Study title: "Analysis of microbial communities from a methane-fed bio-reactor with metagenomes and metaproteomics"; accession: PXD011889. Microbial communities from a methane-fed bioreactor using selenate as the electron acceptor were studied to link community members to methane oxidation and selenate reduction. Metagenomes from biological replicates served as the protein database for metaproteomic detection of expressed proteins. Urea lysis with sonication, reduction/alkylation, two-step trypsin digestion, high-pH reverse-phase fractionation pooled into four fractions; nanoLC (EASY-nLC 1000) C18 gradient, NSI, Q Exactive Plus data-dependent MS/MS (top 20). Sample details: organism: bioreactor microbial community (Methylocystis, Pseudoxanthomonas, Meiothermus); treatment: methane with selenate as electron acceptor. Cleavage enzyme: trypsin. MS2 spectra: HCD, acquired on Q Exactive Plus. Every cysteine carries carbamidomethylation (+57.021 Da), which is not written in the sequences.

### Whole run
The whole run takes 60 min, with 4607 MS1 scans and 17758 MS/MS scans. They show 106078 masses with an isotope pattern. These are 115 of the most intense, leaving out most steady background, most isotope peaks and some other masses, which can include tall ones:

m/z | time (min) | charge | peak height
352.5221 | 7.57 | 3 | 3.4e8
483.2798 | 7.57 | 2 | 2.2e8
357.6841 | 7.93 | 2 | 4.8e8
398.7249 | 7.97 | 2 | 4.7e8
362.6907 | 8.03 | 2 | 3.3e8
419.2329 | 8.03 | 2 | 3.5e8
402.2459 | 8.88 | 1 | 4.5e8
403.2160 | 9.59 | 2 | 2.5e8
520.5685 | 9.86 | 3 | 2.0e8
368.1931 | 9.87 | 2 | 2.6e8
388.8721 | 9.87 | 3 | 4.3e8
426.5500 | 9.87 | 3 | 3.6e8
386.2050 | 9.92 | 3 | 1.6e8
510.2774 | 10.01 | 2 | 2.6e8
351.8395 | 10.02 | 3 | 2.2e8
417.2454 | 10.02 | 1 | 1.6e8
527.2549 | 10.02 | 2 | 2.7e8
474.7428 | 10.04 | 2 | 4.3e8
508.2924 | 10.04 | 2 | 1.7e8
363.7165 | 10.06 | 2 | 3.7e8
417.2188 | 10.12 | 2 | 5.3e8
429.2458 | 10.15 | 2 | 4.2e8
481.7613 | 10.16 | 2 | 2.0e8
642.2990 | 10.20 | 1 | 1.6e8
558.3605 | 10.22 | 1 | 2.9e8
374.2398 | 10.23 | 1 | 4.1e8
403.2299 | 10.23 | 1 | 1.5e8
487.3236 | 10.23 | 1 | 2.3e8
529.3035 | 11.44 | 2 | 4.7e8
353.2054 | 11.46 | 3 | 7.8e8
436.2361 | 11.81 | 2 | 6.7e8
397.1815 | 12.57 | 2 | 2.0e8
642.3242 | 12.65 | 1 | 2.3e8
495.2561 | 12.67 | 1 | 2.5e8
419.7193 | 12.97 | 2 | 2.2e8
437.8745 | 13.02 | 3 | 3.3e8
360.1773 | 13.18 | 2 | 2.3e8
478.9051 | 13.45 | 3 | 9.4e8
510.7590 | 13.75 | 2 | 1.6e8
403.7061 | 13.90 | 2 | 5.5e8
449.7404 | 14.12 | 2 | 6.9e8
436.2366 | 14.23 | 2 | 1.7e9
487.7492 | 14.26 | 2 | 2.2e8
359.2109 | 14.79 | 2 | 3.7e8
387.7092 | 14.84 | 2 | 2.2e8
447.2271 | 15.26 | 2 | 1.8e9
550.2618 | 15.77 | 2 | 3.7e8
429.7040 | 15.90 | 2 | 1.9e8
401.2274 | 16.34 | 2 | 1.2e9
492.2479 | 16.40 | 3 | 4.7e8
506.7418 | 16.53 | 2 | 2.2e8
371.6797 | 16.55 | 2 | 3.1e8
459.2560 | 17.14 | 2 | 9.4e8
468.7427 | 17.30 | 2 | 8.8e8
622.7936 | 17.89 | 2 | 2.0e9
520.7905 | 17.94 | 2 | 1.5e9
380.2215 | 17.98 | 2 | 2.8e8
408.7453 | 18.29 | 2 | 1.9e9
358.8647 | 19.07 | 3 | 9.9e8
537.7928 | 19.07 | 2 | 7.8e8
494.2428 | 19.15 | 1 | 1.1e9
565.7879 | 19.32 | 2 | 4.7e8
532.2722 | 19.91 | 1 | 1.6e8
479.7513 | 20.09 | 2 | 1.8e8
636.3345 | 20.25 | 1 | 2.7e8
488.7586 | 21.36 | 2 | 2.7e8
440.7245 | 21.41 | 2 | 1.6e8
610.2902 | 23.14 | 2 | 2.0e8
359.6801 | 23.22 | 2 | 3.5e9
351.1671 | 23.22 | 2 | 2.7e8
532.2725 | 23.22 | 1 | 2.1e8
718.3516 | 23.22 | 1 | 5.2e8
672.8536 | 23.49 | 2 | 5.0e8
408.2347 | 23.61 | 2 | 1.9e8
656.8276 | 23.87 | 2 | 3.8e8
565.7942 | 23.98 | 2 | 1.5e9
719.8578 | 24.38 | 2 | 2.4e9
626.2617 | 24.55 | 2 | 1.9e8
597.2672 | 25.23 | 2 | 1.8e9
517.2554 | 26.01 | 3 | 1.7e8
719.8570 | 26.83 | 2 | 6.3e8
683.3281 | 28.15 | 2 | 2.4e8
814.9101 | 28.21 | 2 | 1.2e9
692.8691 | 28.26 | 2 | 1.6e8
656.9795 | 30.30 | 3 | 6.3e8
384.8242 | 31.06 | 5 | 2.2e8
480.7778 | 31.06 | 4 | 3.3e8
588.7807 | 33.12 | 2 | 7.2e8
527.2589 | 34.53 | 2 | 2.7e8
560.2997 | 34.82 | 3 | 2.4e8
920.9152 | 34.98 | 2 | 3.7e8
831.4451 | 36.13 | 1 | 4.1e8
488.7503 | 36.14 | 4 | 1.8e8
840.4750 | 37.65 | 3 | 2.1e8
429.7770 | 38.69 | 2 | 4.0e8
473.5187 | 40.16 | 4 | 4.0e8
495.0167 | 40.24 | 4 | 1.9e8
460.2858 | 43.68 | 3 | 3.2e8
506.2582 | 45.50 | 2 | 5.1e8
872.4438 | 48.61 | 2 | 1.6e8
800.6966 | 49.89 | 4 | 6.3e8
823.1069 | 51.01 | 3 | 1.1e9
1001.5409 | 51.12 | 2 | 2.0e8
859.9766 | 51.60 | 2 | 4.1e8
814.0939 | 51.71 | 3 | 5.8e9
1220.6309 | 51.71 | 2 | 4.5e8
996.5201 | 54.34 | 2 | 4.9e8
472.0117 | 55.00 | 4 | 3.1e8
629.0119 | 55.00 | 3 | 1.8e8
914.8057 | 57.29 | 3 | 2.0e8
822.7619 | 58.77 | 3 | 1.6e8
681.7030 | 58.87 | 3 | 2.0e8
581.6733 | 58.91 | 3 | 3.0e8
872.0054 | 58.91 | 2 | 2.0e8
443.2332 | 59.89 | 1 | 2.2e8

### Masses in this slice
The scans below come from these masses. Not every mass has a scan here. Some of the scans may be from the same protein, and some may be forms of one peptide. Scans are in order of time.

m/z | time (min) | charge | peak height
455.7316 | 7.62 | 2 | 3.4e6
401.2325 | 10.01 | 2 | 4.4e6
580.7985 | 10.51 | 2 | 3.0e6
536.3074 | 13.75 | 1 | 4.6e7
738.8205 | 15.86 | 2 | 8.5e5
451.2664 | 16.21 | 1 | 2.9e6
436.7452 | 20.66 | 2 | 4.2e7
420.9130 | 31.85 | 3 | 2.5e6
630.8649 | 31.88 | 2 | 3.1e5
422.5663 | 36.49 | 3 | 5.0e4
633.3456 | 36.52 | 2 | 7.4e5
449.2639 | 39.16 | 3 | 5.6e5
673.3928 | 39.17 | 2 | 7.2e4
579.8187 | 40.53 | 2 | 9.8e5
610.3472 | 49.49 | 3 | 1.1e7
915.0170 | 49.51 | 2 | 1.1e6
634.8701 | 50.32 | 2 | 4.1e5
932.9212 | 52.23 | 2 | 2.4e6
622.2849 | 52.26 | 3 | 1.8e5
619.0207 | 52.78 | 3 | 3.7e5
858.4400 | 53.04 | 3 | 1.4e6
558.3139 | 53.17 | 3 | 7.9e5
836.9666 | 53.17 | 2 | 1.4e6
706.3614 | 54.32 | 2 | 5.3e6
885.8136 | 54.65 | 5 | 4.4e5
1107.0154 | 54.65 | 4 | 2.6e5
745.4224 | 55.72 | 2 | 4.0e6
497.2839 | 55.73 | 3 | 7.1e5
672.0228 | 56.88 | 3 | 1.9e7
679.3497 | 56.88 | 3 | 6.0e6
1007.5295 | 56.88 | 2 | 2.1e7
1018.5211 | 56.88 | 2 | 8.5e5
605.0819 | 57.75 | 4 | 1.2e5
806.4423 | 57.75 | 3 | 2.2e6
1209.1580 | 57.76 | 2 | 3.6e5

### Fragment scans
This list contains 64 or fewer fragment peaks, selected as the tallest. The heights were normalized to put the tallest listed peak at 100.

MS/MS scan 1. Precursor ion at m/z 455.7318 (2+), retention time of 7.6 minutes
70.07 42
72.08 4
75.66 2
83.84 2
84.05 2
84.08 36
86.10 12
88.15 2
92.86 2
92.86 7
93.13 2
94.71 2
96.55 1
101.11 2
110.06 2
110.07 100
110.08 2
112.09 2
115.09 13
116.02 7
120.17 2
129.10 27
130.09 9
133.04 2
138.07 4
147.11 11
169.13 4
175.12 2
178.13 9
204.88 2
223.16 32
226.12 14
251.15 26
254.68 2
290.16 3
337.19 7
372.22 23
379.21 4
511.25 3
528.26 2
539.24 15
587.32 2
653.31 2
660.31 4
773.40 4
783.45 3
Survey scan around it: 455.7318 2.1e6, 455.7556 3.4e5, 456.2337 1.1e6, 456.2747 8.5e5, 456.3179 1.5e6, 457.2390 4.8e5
Peak assignments: 70.07 [Imm-P], 84.05 [Imm-Q-NH3], 84.08 [Imm-K-NH3], 86.10 [Imm-L/I], 101.11 [Imm-K], 110.07 [Imm-H], 129.10 [y1-H2O], 130.09 [y1-NH3], 133.04 [Imm-C(cam)], 147.11 [y1], 223.16 [a2], 226.12 [internal-PQ], 251.15 [b2], 290.16 [b3-H2O], 372.22 [y3], 379.21 [b4], 511.25 [a5], 539.24 [b5], 660.31 [y6], 773.40 [y7]
Candidate sequences:
  HLGACPQK (0.95)
From: Small ribosomal subunit protein uS12 (rpsL, A0A9W6LTK5, Methylocystis echinoides)

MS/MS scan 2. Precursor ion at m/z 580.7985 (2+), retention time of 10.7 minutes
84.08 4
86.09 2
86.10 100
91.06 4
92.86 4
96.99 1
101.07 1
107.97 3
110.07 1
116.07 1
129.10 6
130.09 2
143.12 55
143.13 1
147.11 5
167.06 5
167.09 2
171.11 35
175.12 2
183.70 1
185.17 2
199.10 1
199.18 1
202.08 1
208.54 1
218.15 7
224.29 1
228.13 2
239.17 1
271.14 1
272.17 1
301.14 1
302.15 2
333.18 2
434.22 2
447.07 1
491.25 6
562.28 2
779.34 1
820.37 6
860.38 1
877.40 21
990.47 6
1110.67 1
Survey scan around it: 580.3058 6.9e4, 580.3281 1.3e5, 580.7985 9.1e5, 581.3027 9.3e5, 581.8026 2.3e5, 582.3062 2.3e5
Peak assignments: none
Candidate sequences: unknown

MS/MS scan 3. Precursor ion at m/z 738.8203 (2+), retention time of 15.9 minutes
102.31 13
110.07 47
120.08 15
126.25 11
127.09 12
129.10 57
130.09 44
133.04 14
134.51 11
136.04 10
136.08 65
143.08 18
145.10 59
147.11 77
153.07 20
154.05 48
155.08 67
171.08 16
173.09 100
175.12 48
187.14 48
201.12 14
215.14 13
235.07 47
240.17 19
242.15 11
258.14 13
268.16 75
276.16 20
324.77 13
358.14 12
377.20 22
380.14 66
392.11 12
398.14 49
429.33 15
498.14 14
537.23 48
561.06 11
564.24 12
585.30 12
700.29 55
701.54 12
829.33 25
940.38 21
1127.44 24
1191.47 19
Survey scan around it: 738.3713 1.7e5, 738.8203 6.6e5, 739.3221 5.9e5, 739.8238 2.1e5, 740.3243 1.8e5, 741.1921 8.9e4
Peak assignments: 129.10 [y1-H2O], 130.09 [y1-NH3], 133.04 [Imm-C(cam)], 136.08 [Imm-Y], 145.10 [a2], 147.11 [y1], 155.08 [b2-H2O], 173.09 [b2], 187.14 [internal-TI-CO], 201.12 [internal-IS], 215.14 [internal-TI], 235.07 [internal-SM[+15.9949]], 258.14 [y2-H2O], 268.16 [b3-H2O], 276.16 [y2], 377.20 [y3], 537.23 [y4], 700.29 [y5], 829.33 [y6], 940.38 [y7-NH3], 1191.47 [y9]
Candidate sequences:
  ATISM[+15.9949]QEYCTEK (0.99)
From: Nitrogenase molybdenum-iron protein beta chain (nifK, A0A9W6GW08, Methylocystis echinoides)

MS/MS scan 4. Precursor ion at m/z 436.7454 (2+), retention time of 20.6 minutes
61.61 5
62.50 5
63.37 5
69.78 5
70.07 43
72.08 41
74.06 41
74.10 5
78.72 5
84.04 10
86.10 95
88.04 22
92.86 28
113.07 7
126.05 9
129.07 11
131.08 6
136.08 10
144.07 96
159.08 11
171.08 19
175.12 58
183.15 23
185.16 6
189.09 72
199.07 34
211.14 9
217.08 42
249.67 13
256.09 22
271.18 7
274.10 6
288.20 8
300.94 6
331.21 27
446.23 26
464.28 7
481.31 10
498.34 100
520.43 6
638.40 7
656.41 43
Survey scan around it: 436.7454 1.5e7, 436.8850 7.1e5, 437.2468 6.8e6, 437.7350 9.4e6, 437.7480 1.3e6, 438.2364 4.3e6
Peak assignments: 70.07 [Imm-P], 74.06 [Imm-T], 86.10 [Imm-L/I], 88.04 [a1], 131.08 [internal-TG-CO], 159.08 [internal-TG], 175.12 [y1], 183.15 [internal-PL-CO], 189.09 [a2], 199.07 [b2-H2O], 211.14 [internal-PL], 217.08 [b2], 249.67 [y4++], 256.09 [b3-H2O], 271.18 [y2-NH3], 274.10 [b3], 288.20 [y2], 481.31 [y4-NH3], 498.34 [y4], 638.40 [y6-H2O], 656.41 [y6]
Candidate sequences:
  DTGTPLIR (0.95)
From: Nitrogenase molybdenum-iron protein beta chain (nifK, A0A9W6GW08, Methylocystis echinoides)

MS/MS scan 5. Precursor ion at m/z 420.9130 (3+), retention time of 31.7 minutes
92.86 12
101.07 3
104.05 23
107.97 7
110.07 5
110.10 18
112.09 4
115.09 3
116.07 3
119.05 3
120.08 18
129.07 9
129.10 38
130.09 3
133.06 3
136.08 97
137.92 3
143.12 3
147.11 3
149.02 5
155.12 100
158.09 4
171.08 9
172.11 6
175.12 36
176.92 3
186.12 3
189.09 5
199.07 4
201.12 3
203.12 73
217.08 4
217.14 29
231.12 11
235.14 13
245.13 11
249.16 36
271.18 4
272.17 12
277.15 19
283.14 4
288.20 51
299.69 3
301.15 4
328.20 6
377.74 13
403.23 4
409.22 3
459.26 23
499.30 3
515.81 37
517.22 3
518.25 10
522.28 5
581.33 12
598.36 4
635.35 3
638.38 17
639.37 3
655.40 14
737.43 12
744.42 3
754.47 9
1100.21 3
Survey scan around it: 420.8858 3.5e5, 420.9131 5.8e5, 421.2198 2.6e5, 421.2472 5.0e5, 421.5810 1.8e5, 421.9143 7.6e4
Peak assignments: 104.05 [Imm-M], 112.09 [Imm-R-NH3], 136.08 [Imm-Y], 158.09 [y1-NH3], 175.12 [y1], 203.12 [a2], 217.14 [internal-ML-CO], 231.12 [b2], 245.13 [internal-ML], 249.16 [internal-LY-CO], 272.17 [y2], 277.15 [internal-LY], 299.69 [y5++], 328.20 [y6++], 377.74 [y7++], 459.26 [y8++], 515.81 [y9++], 581.33 [y10++], 638.38 [y6-NH3], 655.40 [y6], 737.43 [y7-NH3], 754.47 [y7]
Candidate sequences:
  VMLYVGGLRPR (0.99)
From: Nitrogenase protein alpha chain (nifD, A0A9W6GVZ6, Methylocystis echinoides)

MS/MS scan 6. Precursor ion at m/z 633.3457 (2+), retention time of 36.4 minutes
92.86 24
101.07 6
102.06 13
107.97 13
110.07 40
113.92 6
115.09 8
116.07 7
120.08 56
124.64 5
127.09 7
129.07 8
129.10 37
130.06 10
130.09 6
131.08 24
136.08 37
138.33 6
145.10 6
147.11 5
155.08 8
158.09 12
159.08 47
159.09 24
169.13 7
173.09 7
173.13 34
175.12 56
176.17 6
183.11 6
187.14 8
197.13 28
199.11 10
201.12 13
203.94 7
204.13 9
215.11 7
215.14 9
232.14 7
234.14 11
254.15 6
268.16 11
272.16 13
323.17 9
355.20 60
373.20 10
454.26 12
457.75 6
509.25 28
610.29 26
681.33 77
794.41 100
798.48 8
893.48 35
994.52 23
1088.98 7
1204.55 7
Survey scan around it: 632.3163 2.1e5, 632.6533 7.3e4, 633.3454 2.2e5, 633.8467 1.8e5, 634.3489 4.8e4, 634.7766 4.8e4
Peak assignments: 131.08 [a2], 136.08 [Imm-Y], 145.10 [internal-AT-CO], 155.08 [internal-AT-H2O], 158.09 [y1-NH3], 159.08 [b2], 173.09 [internal-AT], 173.13 [internal-TV-CO], 175.12 [y1], 183.11 [internal-TV-H2O], 187.14 [internal-LT-CO], 197.13 [internal-LT-H2O], 201.12 [internal-TV], 215.11 [y2-NH3], 215.14 [internal-LT], 232.14 [y2], 254.15 [b3-H2O], 272.16 [b3], 355.20 [b4-H2O], 373.20 [b4], 454.26 [b5-H2O], 509.25 [y5], 610.29 [y6], 681.33 [y7], 794.41 [y8], 893.48 [y9]
Candidate sequences:
  SALTVLATGGYGR (0.99)
From: a variant or close relative of Succinate dehydrogenase flavoprotein subunit (F7D13_03225, A0ABX6EER9, Methylocystis rosea)

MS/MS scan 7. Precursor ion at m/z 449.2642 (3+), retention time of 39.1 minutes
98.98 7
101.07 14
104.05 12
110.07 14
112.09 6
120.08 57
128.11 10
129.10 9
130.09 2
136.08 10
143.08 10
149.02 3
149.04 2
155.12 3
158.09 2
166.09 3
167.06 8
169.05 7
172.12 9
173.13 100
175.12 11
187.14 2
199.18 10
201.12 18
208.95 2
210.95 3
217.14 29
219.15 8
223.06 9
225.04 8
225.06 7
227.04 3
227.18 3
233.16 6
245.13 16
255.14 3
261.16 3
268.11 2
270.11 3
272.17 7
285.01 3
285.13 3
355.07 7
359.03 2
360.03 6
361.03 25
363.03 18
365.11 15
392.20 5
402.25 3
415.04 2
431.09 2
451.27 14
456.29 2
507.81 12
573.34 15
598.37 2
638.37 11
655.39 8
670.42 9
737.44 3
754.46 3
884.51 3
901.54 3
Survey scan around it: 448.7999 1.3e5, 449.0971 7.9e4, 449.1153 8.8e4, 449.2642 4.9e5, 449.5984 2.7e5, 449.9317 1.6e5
Peak assignments: 104.05 [Imm-M], 112.09 [Imm-R-NH3], 120.08 [Imm-F], 158.09 [y1-NH3], 173.13 [a2], 175.12 [y1], 201.12 [b2], 217.14 [internal-ML-CO], 233.16 [internal-LF-CO], 245.13 [internal-ML], 255.14 [y2-NH3], 261.16 [internal-LF], 272.17 [y2], 392.20 [internal-MLF], 451.27 [y8++], 507.81 [y9++], 573.34 [y10++], 638.37 [y6-NH3], 655.39 [y6], 737.44 [y7-NH3], 754.46 [y7], 884.51 [y8-NH3], 901.54 [y8]
Candidate sequences:
  TVMLFVGGLRPR (0.99)
From: a variant or close relative of Nitrogenase protein alpha chain (nifD, A0A9W6GVZ6, Methylocystis echinoides)

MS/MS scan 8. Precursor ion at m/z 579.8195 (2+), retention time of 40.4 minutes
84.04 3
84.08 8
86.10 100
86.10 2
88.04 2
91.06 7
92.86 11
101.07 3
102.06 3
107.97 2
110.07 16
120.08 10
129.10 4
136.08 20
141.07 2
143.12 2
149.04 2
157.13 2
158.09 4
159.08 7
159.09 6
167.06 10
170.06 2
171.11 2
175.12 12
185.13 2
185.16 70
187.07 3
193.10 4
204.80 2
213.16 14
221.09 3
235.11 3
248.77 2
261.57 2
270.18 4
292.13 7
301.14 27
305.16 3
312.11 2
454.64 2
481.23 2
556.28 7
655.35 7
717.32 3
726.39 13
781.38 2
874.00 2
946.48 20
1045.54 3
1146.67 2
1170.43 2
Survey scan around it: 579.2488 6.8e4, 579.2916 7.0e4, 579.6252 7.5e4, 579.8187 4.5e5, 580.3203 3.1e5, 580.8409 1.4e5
Peak assignments: 86.10 [Imm-L/I], 120.08 [Imm-F], 136.08 [Imm-Y], 143.12 [internal-AV-CO], 158.09 [y1-NH3], 171.11 [internal-AV], 175.12 [y1], 185.16 [a2], 193.10 [internal-GY-CO], 213.16 [b2], 221.09 [internal-GY], 235.11 [internal-YA], 270.18 [b3], 292.13 [internal-GYA], 305.16 [y2-NH3], 556.28 [y4], 655.35 [y5], 726.39 [y6], 946.48 [y8], 1045.54 [y9]
Candidate sequences:
  LVGYAVAYFR (0.99)
From: Lysine--tRNA ligase (lysS, A0A9W6LQF1, Methylocystis echinoides)

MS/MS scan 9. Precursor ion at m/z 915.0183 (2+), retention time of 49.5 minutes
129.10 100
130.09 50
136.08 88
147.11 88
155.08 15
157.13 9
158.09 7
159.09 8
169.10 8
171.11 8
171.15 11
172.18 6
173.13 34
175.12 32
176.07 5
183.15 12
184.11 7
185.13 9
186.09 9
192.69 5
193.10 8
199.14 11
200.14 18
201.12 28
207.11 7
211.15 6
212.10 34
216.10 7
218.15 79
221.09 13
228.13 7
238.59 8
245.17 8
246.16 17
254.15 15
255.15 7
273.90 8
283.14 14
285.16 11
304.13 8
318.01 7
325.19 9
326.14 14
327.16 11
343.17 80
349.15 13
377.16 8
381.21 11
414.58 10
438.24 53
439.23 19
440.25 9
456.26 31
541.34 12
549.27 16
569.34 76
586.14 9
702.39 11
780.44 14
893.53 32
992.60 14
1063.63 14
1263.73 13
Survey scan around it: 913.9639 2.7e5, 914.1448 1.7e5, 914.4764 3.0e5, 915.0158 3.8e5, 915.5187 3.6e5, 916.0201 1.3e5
Peak assignments: 129.10 [y1-H2O], 130.09 [y1-NH3], 136.08 [Imm-Y], 147.11 [y1], 158.09 [internal-QG-CO], 171.11 [internal-VA], 183.15 [internal-IP-CO], 184.11 [internal-PN-CO], 186.09 [internal-QG], 193.10 [internal-GY-CO], 200.14 [y2-H2O], 201.12 [y2-NH3], 211.15 [internal-IP], 212.10 [internal-PN], 218.15 [y2], 221.09 [internal-GY], 285.16 [internal-VQG], 325.19 [internal-IPN], 326.14 [b3-NH3], 343.17 [b3], 349.15 [internal-QGY], 381.21 [y3], 438.24 [y4], 439.23 [b4-NH3], 456.26 [b4], 541.34 [a5], 549.27 [y5-NH3], 569.34 [b5], 780.44 [b7], 893.53 [b8], 992.60 [b9], 1063.63 [b10]
Candidate sequences:
  RADLIPNLVATVQGYAK (0.99)
From: LemA family protein (LMG27198_11350, A0A9W6GSA1, Methylocystis echinoides)

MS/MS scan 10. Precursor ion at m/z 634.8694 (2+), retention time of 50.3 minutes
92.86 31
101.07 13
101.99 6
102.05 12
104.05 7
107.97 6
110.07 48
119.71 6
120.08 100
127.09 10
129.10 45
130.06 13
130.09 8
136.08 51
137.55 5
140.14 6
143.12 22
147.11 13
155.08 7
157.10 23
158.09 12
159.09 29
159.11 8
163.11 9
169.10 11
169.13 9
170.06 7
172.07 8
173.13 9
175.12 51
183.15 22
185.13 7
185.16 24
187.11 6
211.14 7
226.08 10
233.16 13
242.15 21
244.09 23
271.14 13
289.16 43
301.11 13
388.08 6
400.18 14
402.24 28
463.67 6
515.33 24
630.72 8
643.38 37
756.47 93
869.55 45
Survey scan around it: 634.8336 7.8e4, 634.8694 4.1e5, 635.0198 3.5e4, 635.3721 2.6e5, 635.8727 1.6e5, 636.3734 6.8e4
Peak assignments: 101.07 [Imm-Q], 102.05 [Imm-E], 129.10 [a2], 157.10 [b2], 158.09 [y1-NH3], 172.07 [internal-GN], 175.12 [y1], 226.08 [internal-NE-H2O], 242.15 [internal-LQ], 244.09 [internal-NE], 271.14 [b3], 289.16 [y3], 301.11 [internal-GNE], 400.18 [b4], 402.24 [y4], 515.33 [y5], 643.38 [y6], 756.47 [y7], 869.55 [y8]
Candidate sequences:
  VGNEILQLLGGR (0.99)
From: Ni/Fe hydrogenase subunit alpha (LMG27198_10220, A0A9W6LQX4, Methylocystis echinoides)

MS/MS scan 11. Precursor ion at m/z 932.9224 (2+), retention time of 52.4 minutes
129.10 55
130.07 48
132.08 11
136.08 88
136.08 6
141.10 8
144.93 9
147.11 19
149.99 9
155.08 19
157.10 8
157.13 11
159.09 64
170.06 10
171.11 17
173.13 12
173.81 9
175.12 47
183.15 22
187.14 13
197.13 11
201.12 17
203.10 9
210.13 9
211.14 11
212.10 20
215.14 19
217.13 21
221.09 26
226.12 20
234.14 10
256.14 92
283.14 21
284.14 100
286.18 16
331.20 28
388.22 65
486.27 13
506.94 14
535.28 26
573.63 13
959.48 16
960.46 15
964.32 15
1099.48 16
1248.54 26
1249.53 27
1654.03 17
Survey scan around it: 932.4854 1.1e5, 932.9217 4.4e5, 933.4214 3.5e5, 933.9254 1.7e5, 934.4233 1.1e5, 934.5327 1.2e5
Peak assignments: 129.10 [y1-H2O], 136.08 [Imm-Y], 147.11 [y1], 159.09 [Imm-W], 221.09 [b2], 234.14 [y2], 331.20 [y3], 388.22 [y4], 1248.54 [y10], 1249.53 [y10 isotope]
Candidate sequences:
  YGIPWCEYNFFGPSK (0.99)
From: Nitrogenase protein alpha chain (nifD, A0A9W6GVZ6, Methylocystis echinoides)

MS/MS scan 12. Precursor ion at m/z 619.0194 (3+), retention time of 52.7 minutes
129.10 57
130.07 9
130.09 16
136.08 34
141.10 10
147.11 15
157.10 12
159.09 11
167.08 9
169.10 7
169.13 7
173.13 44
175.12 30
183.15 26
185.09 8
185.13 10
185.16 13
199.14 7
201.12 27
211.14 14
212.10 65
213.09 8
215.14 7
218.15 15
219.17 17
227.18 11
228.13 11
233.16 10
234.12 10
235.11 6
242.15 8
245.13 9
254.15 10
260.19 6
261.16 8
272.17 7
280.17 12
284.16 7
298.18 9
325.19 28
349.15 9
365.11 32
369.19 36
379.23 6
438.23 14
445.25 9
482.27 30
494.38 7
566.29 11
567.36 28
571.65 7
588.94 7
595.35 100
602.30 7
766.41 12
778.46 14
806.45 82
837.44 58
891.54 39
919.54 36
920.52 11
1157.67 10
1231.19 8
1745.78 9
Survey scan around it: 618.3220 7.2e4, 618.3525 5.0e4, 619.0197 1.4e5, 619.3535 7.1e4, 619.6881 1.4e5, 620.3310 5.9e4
Relative to scan 9, the neutral mass is about 26.01 Da heavier. Recurring here: scan 9's y1, y2 and y4. Moved by the same mass: that scan's b3 to 369.19, b4 to 482.27, b5 to 595.35, b7 to 806.45, b8 to 919.54.
Peak assignments: 129.10 [y1-H2O], 130.09 [y1-NH3], 136.08 [Imm-Y], 147.11 [y1], 183.15 [internal-IP-CO], 201.12 [y2-NH3], 211.14 [internal-IP], 212.10 [internal-PN], 218.15 [y2], 227.18 [internal-LI], 228.13 [internal-NL], 235.11 [internal-YA], 325.19 [internal-IPN], 349.15 [internal-QGY], 369.19 [b3], 438.23 [y4], 482.27 [b4], 566.29 [y5], 567.36 [a5], 595.35 [b5], 766.41 [y7], 778.46 [a7], 806.45 [b7], 837.44 [y8], 891.54 [a8], 919.54 [b8]
Candidate sequences:
  [+26.0157]-RADLIPNLVATVQGYAK (0.85)
  other (0.15)
From: LemA family protein (LMG27198_11350, A0A9W6GSA1, Methylocystis echinoides)

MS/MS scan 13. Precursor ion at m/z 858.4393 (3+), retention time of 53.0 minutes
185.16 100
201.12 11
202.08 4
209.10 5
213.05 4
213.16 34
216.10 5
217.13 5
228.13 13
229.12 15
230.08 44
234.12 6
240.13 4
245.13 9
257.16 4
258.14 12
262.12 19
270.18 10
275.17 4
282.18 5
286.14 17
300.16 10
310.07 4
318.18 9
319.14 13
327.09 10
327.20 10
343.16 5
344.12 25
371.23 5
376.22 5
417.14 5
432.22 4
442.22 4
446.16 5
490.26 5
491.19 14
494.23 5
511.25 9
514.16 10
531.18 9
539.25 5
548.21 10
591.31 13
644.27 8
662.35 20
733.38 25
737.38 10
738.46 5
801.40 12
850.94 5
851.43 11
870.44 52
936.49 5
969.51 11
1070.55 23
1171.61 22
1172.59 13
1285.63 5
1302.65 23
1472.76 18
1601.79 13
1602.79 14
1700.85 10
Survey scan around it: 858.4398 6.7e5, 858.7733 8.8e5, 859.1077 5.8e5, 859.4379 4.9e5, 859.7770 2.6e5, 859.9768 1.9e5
Peak assignments: none
Candidate sequences: not identified

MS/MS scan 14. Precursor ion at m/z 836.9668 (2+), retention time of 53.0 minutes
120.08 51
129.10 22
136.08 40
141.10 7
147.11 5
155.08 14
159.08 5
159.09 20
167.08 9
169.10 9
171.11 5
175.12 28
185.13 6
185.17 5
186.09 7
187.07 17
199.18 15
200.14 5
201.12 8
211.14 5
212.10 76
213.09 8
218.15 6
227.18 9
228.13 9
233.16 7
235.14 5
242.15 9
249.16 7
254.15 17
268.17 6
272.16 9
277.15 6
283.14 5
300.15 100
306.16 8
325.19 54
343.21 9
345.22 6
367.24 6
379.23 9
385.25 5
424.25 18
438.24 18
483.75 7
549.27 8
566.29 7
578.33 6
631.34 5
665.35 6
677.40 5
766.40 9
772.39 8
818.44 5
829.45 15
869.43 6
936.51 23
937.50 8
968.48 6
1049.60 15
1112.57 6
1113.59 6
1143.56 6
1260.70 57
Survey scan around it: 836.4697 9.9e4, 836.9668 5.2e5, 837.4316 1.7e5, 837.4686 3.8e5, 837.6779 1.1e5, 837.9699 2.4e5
Compared with scan 9, the neutral mass is about 156.10 Da lighter. The peaks in common include that scan's y1, y2 and y4. Shifted by that mass: scan 9's b3 to 187.07 (b2 here), b4 to 300.15 (b3 here).
Peak assignments: 129.10 [y1-H2O], 136.08 [Imm-Y], 147.11 [y1], 159.08 [a2], 187.07 [b2], 200.14 [y2-H2O], 201.12 [y2-NH3], 218.15 [y2], 272.16 [a3], 300.15 [b3], 325.19 [internal-IPN], 385.25 [internal-LVAT], 424.25 [internal-PNLV], 438.24 [y4], 549.27 [y5-NH3], 566.29 [y5], 665.35 [y6], 766.40 [y7], 936.51 [y9], 1049.60 [y10], 1260.70 [y12]
Candidate sequences:
  ADLIPNLVATVQGYAK (0.99)
From: LemA family protein (LMG27198_11350, A0A9W6GSA1, Methylocystis echinoides)

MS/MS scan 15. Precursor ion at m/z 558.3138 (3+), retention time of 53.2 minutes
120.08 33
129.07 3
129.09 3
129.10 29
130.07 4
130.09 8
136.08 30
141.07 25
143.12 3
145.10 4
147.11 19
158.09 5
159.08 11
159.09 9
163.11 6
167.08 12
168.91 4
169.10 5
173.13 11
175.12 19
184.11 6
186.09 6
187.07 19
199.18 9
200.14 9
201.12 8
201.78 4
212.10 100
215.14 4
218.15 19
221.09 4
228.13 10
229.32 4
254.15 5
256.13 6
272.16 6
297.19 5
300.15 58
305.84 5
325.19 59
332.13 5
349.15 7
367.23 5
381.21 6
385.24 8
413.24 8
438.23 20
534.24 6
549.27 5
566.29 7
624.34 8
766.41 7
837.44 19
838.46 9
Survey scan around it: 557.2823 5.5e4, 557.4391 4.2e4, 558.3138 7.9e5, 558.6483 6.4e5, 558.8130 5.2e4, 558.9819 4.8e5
Same neutral mass as scan 14, in a different charge state and at about the same time. The peaks in common include that scan's b2, b3, y1, y2, y4, y5 and y7.
Peak assignments: 129.10 [y1-H2O], 130.09 [y1-NH3], 136.08 [Imm-Y], 147.11 [y1], 159.08 [a2], 187.07 [b2], 200.14 [y2-H2O], 201.12 [y2-NH3], 218.15 [y2], 272.16 [a3], 300.15 [b3], 325.19 [internal-IPN], 349.15 [internal-QGY], 381.21 [y3], 385.24 [a4], 413.24 [b4], 438.23 [y4], 549.27 [y5-NH3], 566.29 [y5], 624.34 [b6], 766.41 [y7], 837.44 [y8]
Candidate sequences:
  ADLIPNLVATVQGYAK (0.99)
From: LemA family protein (LMG27198_11350, A0A9W6GSA1, Methylocystis echinoides)

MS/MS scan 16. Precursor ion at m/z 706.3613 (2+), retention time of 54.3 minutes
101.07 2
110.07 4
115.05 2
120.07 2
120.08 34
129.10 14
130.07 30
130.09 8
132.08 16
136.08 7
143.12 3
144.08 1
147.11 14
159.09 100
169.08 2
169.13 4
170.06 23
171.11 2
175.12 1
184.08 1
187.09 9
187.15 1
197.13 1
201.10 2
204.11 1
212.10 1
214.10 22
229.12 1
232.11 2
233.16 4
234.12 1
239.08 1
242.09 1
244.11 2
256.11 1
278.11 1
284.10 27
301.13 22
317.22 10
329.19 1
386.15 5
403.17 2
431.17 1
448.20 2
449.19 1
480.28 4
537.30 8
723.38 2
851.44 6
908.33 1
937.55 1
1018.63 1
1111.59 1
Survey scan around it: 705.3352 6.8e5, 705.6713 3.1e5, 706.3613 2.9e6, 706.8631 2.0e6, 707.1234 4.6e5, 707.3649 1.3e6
Peak assignments: 120.08 [Imm-F], 129.10 [y1-H2O], 130.09 [y1-NH3], 136.08 [Imm-Y], 143.12 [internal-LG-CO], 147.11 [y1], 159.09 [Imm-W], 171.11 [internal-LG], 244.11 [internal-WG], 278.11 [internal-GYG], 284.10 [b2-NH3], 301.13 [b2], 317.22 [y3], 431.17 [b3-NH3], 448.20 [b3], 480.28 [y4], 537.30 [y5], 723.38 [y6], 851.44 [y8], 1111.59 [y10]
Candidate sequences:
  WNFLGAWGYGLK (0.99)
From: Sulfate ABC transporter substrate-binding protein (LMG27198_12590, A0A9W6GSH0, Methylocystis echinoides)

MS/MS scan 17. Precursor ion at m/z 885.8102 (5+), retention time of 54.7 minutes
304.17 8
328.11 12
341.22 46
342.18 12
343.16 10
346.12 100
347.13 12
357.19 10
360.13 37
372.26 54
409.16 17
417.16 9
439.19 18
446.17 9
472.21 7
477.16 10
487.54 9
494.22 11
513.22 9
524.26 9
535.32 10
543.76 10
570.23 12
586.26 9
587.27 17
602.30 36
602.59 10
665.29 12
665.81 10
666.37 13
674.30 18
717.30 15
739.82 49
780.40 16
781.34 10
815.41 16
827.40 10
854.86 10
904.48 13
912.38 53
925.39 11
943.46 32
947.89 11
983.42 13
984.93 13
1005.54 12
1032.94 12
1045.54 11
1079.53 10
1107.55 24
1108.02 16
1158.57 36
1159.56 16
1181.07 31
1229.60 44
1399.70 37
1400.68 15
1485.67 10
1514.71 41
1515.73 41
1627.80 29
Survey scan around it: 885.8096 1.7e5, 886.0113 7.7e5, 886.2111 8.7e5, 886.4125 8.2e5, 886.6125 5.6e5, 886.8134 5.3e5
Peak assignments: 304.17 [internal-VFG], 328.11 [internal-TED-H2O], 342.18 [internal-LNN], 346.12 [internal-TED], 360.13 [internal-NNM], 372.26 [y3], 409.16 [internal-YNM], 417.16 [internal-TEDA], 446.17 [internal-PTSC], 494.22 [b8++], 524.26 [b4-H2O], 535.32 [y4], 543.76 [b9++], 587.27 [b10++], 665.29 [b12-H2O++], 666.37 [y5], 674.30 [b12++], 739.82 [b13++], 780.40 [y6], 781.34 [b14-H2O++], 827.40 [b7], 854.86 [b15++], 912.38 [b16++], 943.46 [y7], 947.89 [b17++], 983.42 [b18++], 1032.94 [b19++], 1107.55 [y20++], 1158.57 [y9], 1181.07 [y21++], 1229.60 [y10], 1399.70 [y12], 1514.71 [y13], 1627.80 [y14]
Candidate sequences:
  HFKEPTSCVSSSMTEDAAVFGGLNNMIDGLANTYNMYKPK (0.99)
From: Nitrogenase molybdenum-iron protein beta chain (nifK, A0A9W6GW08, Methylocystis echinoides)

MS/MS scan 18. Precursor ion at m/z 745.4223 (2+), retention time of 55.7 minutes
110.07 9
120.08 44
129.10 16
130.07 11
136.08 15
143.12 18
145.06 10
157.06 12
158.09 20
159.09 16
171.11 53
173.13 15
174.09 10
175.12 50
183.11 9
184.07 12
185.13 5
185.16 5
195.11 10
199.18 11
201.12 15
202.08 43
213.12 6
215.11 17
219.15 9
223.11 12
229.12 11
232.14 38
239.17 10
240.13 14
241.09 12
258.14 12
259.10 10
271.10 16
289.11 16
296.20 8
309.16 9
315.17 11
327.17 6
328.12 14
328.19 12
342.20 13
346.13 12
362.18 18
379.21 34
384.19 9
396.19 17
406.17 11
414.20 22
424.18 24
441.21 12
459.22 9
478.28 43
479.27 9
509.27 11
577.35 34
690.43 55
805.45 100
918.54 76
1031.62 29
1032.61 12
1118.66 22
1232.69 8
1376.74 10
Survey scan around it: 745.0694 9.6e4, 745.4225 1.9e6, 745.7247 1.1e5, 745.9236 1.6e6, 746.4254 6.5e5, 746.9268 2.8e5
Peak assignments: 120.08 [Imm-F], 143.12 [a2], 145.06 [internal-GS], 158.09 [y1-NH3], 171.11 [b2], 173.13 [internal-SL-CO], 174.09 [internal-SN-CO], 175.12 [y1], 183.11 [internal-SL-H2O], 184.07 [internal-SN-H2O], 201.12 [internal-SL], 202.08 [internal-SN], 215.11 [y2-NH3], 229.12 [internal-ID], 232.14 [y2], 240.13 [b3-H2O], 241.09 [internal-GSN-H2O], 258.14 [b3], 259.10 [internal-GSN], 271.10 [internal-SNS-H2O], 289.11 [internal-SNS], 315.17 [internal-NSL], 328.19 [internal-DLV], 342.20 [internal-LID], 346.13 [internal-GSNS], 362.18 [y3-NH3], 379.21 [y3], 441.21 [b5-H2O], 459.22 [b5], 478.28 [y4], 577.35 [y5], 690.43 [y6], 805.45 [y7], 918.54 [y8], 1031.62 [y9], 1118.66 [y10], 1232.69 [y11]
Candidate sequences:
  LGSNSLIDLVVFGR (0.98)
From: Succinate dehydrogenase flavoprotein subunit (F7D13_03225, A0ABX6EER9, Methylocystis rosea)

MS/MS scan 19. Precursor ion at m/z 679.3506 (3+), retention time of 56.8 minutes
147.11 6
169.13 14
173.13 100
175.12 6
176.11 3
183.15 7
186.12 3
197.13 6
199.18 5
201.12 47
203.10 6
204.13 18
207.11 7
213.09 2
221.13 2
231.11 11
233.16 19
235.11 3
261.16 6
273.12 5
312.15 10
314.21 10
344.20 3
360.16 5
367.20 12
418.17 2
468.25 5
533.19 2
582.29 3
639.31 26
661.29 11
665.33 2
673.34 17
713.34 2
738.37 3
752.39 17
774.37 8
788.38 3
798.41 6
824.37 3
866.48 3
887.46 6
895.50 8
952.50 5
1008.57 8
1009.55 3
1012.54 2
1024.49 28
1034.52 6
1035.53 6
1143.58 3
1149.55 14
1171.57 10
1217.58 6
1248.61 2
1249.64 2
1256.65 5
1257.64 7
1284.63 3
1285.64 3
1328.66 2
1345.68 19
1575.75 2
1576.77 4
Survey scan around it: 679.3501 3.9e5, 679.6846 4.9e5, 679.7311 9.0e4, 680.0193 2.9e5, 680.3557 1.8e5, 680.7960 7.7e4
Peak assignments: 147.11 [y1], 169.13 [internal-PV-CO], 173.13 [a2], 186.12 [y2-H2O], 197.13 [internal-PV], 201.12 [b2], 204.13 [y2], 233.16 [internal-LF-CO], 261.16 [internal-LF], 273.12 [internal-GNT], 314.21 [b3], 367.20 [y3], 468.25 [y4], 582.29 [y5], 639.31 [y6], 673.34 [y12++], 752.39 [y7], 788.38 [y14++], 1012.54 [y9], 1024.49 [b9], 1149.55 [y10], 1171.57 [b10], 1256.65 [a11], 1257.64 [a11 isotope], 1284.63 [b11], 1285.64 [b11 isotope], 1328.66 [y12-NH3], 1345.68 [y12], 1575.75 [y14]
Candidate sequences:
  SLLFTEPVDFLIGNTYGK with a sodium ion in place of a proton (+21.982 Da) (unlocalised) (0.90)
From: a variant or close relative of Nitrogenase molybdenum-iron protein beta chain (nifK, A0A9W6GW08, Methylocystis echinoides)

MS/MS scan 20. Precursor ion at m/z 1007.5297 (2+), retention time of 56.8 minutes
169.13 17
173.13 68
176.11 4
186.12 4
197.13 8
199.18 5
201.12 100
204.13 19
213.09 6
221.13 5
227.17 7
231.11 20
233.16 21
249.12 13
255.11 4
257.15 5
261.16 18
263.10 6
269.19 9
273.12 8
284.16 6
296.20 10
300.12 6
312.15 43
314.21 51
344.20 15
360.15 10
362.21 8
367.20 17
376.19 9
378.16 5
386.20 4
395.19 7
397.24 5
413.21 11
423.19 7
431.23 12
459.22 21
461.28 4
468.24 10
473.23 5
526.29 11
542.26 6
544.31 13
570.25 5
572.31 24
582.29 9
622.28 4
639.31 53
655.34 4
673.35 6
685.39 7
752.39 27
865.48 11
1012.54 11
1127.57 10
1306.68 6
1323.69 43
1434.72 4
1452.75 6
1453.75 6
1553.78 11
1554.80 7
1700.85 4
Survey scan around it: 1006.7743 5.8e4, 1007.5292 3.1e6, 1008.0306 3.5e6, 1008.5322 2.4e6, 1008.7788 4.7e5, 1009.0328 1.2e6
Relative to scan 19, this peptide measures about 21.99 Da lighter. Recurring here: that scan's b3, y2, y3, y4, y5, y6, y7 and y9. Shifted by that mass: scan 19's y10 to 1127.57, y12 to 1323.69, y14 to 1553.78.
Peak assignments: 169.13 [internal-PV-CO], 173.13 [a2], 186.12 [y2-H2O], 197.13 [internal-PV], 199.18 [internal-LL-CO], 201.12 [b2], 204.13 [y2], 221.13 [internal-FT-CO], 227.17 [internal-LL], 231.11 [internal-FT-H2O], 233.16 [internal-LF-CO], 249.12 [internal-FT], 255.11 [internal-GNT-H2O], 261.16 [internal-LF], 263.10 [internal-DF], 273.12 [internal-GNT], 296.20 [b3-H2O], 312.15 [internal-PVD], 314.21 [b3], 344.20 [internal-LFT-H2O], 360.15 [internal-FTE-H2O], 362.21 [internal-LFT], 367.20 [y3], 376.19 [internal-DFL], 378.16 [internal-FTE], 386.20 [internal-IGNT], 459.22 [internal-PVDF], 461.28 [b4], 468.24 [y4], 544.31 [b5-H2O], 572.31 [internal-PVDFL], 582.29 [y5], 622.28 [y6-NH3], 639.31 [y6], 673.35 [b6-H2O], 685.39 [internal-PVDFLI], 752.39 [y7], 865.48 [y8], 1012.54 [y9], 1127.57 [y10], 1323.69 [y12], 1434.72 [y13-H2O], 1553.78 [y14], 1700.85 [y15]
Candidate sequences:
  SLLFTEPVDFLIGNTYGK (0.99)
From: a variant or close relative of Nitrogenase molybdenum-iron protein beta chain (nifK, A0A9W6GW08, Methylocystis echinoides)

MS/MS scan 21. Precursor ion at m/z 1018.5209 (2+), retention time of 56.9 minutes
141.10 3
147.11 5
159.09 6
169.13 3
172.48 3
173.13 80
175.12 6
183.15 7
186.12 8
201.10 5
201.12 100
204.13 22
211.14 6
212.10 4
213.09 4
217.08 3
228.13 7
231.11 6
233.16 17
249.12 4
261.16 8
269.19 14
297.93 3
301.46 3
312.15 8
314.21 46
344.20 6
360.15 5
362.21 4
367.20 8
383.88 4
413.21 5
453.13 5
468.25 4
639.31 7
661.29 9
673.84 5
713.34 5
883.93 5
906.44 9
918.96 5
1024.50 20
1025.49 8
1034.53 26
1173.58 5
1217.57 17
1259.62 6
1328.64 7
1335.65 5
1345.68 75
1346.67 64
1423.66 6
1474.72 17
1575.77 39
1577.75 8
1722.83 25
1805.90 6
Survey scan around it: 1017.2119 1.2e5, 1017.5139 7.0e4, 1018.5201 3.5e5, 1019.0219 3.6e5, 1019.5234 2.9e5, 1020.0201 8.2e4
Same neutral mass as scan 19, in a different charge state and at about the same time. Shared peaks include scan 19's b9, y1, y2, y3, y4, y6, y12 and y14.
Peak assignments: 147.11 [y1], 173.13 [a2], 186.12 [y2-H2O], 201.12 [b2], 204.13 [y2], 231.11 [internal-FT-H2O], 233.16 [internal-LF-CO], 249.12 [internal-FT], 261.16 [internal-LF], 314.21 [b3], 344.20 [internal-LFT-H2O], 362.21 [internal-LFT], 367.20 [y3], 468.25 [y4], 639.31 [y6], 1024.50 [b9], 1328.64 [y12-NH3], 1345.68 [y12], 1474.72 [y13], 1575.77 [y14], 1722.83 [y15]
Candidate sequences:
  SLLFTEPVDFLIGNTYGK plus a sodium ion in place of a proton (+21.982 Da), site not determined (0.90)
From: a variant or close relative of Nitrogenase molybdenum-iron protein beta chain (nifK, A0A9W6GW08, Methylocystis echinoides)

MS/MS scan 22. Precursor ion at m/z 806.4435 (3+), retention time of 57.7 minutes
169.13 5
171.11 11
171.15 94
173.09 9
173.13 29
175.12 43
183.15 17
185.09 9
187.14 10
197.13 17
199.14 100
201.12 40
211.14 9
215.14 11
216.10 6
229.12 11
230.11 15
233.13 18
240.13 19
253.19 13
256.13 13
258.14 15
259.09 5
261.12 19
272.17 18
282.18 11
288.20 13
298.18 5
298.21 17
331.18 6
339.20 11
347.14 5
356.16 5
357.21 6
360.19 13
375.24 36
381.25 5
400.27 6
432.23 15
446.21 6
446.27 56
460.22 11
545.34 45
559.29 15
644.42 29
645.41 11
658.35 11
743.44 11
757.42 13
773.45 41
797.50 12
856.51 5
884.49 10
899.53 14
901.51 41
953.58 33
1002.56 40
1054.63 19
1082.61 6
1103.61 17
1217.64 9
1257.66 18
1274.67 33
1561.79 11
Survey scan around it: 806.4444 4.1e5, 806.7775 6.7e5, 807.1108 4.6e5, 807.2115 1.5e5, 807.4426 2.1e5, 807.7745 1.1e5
Peak assignments: 171.11 [internal-GI], 171.15 [a2], 173.13 [internal-VT-CO], 175.12 [y1], 199.14 [b2], 201.12 [internal-VT], 216.10 [internal-NT], 229.12 [internal-EV], 230.11 [internal-TQ], 240.13 [internal-VTG-H2O], 258.14 [internal-VTG], 288.20 [y2], 298.21 [b3], 347.14 [internal-TGMG], 357.21 [internal-VVTG], 375.24 [y3], 381.25 [b4-H2O], 446.27 [y4], 545.34 [y5], 757.42 [b8], 773.45 [y7], 884.49 [y8-NH3], 901.51 [y8], 1002.56 [y9], 1103.61 [y10], 1217.64 [y11], 1257.66 [y12-NH3], 1274.67 [y12]
Candidate sequences:
  VVVTGMGIVSSIGNTTQEVVASLR (0.99)
From: 3-oxoacyl-[acyl-carrier-protein] synthase 1 (fabB, A0A9W6LQ99, Methylocystis echinoides)

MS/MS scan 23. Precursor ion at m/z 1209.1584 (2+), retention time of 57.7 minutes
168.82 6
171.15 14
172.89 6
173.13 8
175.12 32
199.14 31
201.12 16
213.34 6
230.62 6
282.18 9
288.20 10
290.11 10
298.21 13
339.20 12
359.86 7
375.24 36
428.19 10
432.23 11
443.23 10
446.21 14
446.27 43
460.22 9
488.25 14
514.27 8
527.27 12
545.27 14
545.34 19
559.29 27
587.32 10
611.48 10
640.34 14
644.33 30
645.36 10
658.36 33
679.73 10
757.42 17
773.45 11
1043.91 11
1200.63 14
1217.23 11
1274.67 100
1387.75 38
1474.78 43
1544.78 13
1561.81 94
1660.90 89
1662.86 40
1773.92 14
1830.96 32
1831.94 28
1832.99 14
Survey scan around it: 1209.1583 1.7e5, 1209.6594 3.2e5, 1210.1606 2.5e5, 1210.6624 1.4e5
The same neutral mass as scan 22, in a different charge state and at about the same time. Shared peaks include scan 22's b8, y1, y2, y3, y4, y5, y7 and y12.
Peak assignments: 171.15 [a2], 173.13 [internal-VT-CO], 175.12 [y1], 199.14 [b2], 201.12 [internal-VT], 288.20 [y2], 290.11 [internal-TGM], 298.21 [b3], 375.24 [y3], 446.27 [y4], 545.34 [y5], 587.32 [b6], 757.42 [b8], 773.45 [y7], 1200.63 [prec-NH3++], 1274.67 [y12], 1387.75 [y13], 1474.78 [y14], 1544.78 [y15-NH3], 1561.81 [y15], 1660.90 [y16], 1773.92 [b18]
Candidate sequences:
  VVVTGMGIVSSIGNTTQEVVASLR (0.99)
From: 3-oxoacyl-[acyl-carrier-protein] synthase 1 (fabB, A0A9W6LQ99, Methylocystis echinoides)

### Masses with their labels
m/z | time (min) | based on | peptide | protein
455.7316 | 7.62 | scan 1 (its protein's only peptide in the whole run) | HLGACPQK | rpsL (rests on one peptide)
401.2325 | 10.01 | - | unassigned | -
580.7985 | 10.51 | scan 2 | unassigned | -
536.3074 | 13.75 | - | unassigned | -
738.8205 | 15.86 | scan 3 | ATISM[+15.9949]QEYCTEK | nifK
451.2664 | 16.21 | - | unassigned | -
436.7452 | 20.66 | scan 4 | DTGTPLIR | nifK
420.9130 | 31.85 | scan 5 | VMLYVGGLRPR | nifD
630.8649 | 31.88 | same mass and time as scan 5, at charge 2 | VMLYVGGLRPR | nifD
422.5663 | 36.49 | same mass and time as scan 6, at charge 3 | SALTVLATGGYGR | a variant or close relative of Succinate dehydrogenase flavoprotein subunit (A0ABX6EER9)
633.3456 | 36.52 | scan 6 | SALTVLATGGYGR | a variant or close relative of Succinate dehydrogenase flavoprotein subunit (A0ABX6EER9)
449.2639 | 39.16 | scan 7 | TVMLFVGGLRPR | a variant or close relative of nifD
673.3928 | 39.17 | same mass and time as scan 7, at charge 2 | TVMLFVGGLRPR | a variant or close relative of nifD
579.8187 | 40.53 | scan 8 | LVGYAVAYFR | lysS
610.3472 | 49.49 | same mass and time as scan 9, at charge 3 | RADLIPNLVATVQGYAK | LemA family protein (A0A9W6GSA1)
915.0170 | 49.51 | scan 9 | RADLIPNLVATVQGYAK | LemA family protein (A0A9W6GSA1)
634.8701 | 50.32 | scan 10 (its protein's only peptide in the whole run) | VGNEILQLLGGR | Ni/Fe hydrogenase subunit alpha (A0A9W6LQX4) (rests on one peptide)
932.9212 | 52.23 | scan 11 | YGIPWCEYNFFGPSK | nifD
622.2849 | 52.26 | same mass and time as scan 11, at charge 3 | YGIPWCEYNFFGPSK | nifD
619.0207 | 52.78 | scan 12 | [+26.0157]-RADLIPNLVATVQGYAK | LemA family protein (A0A9W6GSA1)
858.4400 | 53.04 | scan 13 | unassigned | -
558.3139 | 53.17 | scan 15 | ADLIPNLVATVQGYAK | LemA family protein (A0A9W6GSA1)
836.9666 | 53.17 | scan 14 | ADLIPNLVATVQGYAK | LemA family protein (A0A9W6GSA1)
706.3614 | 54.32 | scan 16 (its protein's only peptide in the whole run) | WNFLGAWGYGLK | Sulfate ABC transporter substrate-binding protein (A0A9W6GSH0) (rests on one peptide)
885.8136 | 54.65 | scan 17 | HFKEPTSCVSSSMTEDAAVFGGLNNMIDGLANTYNMYKPK | nifK
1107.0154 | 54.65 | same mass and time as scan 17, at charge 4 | HFKEPTSCVSSSMTEDAAVFGGLNNMIDGLANTYNMYKPK | nifK
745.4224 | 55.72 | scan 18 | LGSNSLIDLVVFGR | Succinate dehydrogenase flavoprotein subunit (A0ABX6EER9)
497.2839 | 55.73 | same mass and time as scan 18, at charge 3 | LGSNSLIDLVVFGR | Succinate dehydrogenase flavoprotein subunit (A0ABX6EER9)
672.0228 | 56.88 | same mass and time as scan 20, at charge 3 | SLLFTEPVDFLIGNTYGK | a variant or close relative of nifK
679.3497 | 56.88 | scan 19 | SLLFTEPVDFLIGNTYGK with a sodium ion in place of a proton (+21.982 Da) (unlocalised) | a variant or close relative of nifK
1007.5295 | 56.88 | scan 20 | SLLFTEPVDFLIGNTYGK | a variant or close relative of nifK
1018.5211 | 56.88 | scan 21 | SLLFTEPVDFLIGNTYGK and a sodium ion in place of a proton (+21.982 Da), position not fixed by the fragments | a variant or close relative of nifK
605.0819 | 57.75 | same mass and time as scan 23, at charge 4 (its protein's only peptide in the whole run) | VVVTGMGIVSSIGNTTQEVVASLR | fabB (rests on one peptide)
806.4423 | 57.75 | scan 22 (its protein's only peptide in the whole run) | VVVTGMGIVSSIGNTTQEVVASLR | fabB (rests on one peptide)
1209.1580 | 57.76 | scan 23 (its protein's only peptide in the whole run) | VVVTGMGIVSSIGNTTQEVVASLR | fabB (rests on one peptide)

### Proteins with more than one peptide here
- Scans 3, 4, 17, 19, 20 and 21: 4 peptides of Nitrogenase molybdenum-iron protein beta chain (nifK, A0A9W6GW08, Methylocystis echinoides) or of its close relatives.
- Scans 5, 7 and 11: 3 peptides of Nitrogenase protein alpha chain (nifD, A0A9W6GVZ6, Methylocystis echinoides) or of its close relatives.
- Scans 6 and 18: 2 peptides of Succinate dehydrogenase flavoprotein subunit (F7D13_03225, A0ABX6EER9, Methylocystis rosea) or of its close relatives.
- Scans 9, 12, 14 and 15: 2 peptides of LemA family protein (LMG27198_11350, A0A9W6GSA1, Methylocystis echinoides). These scans cover residues 49-65 of its 198 residues.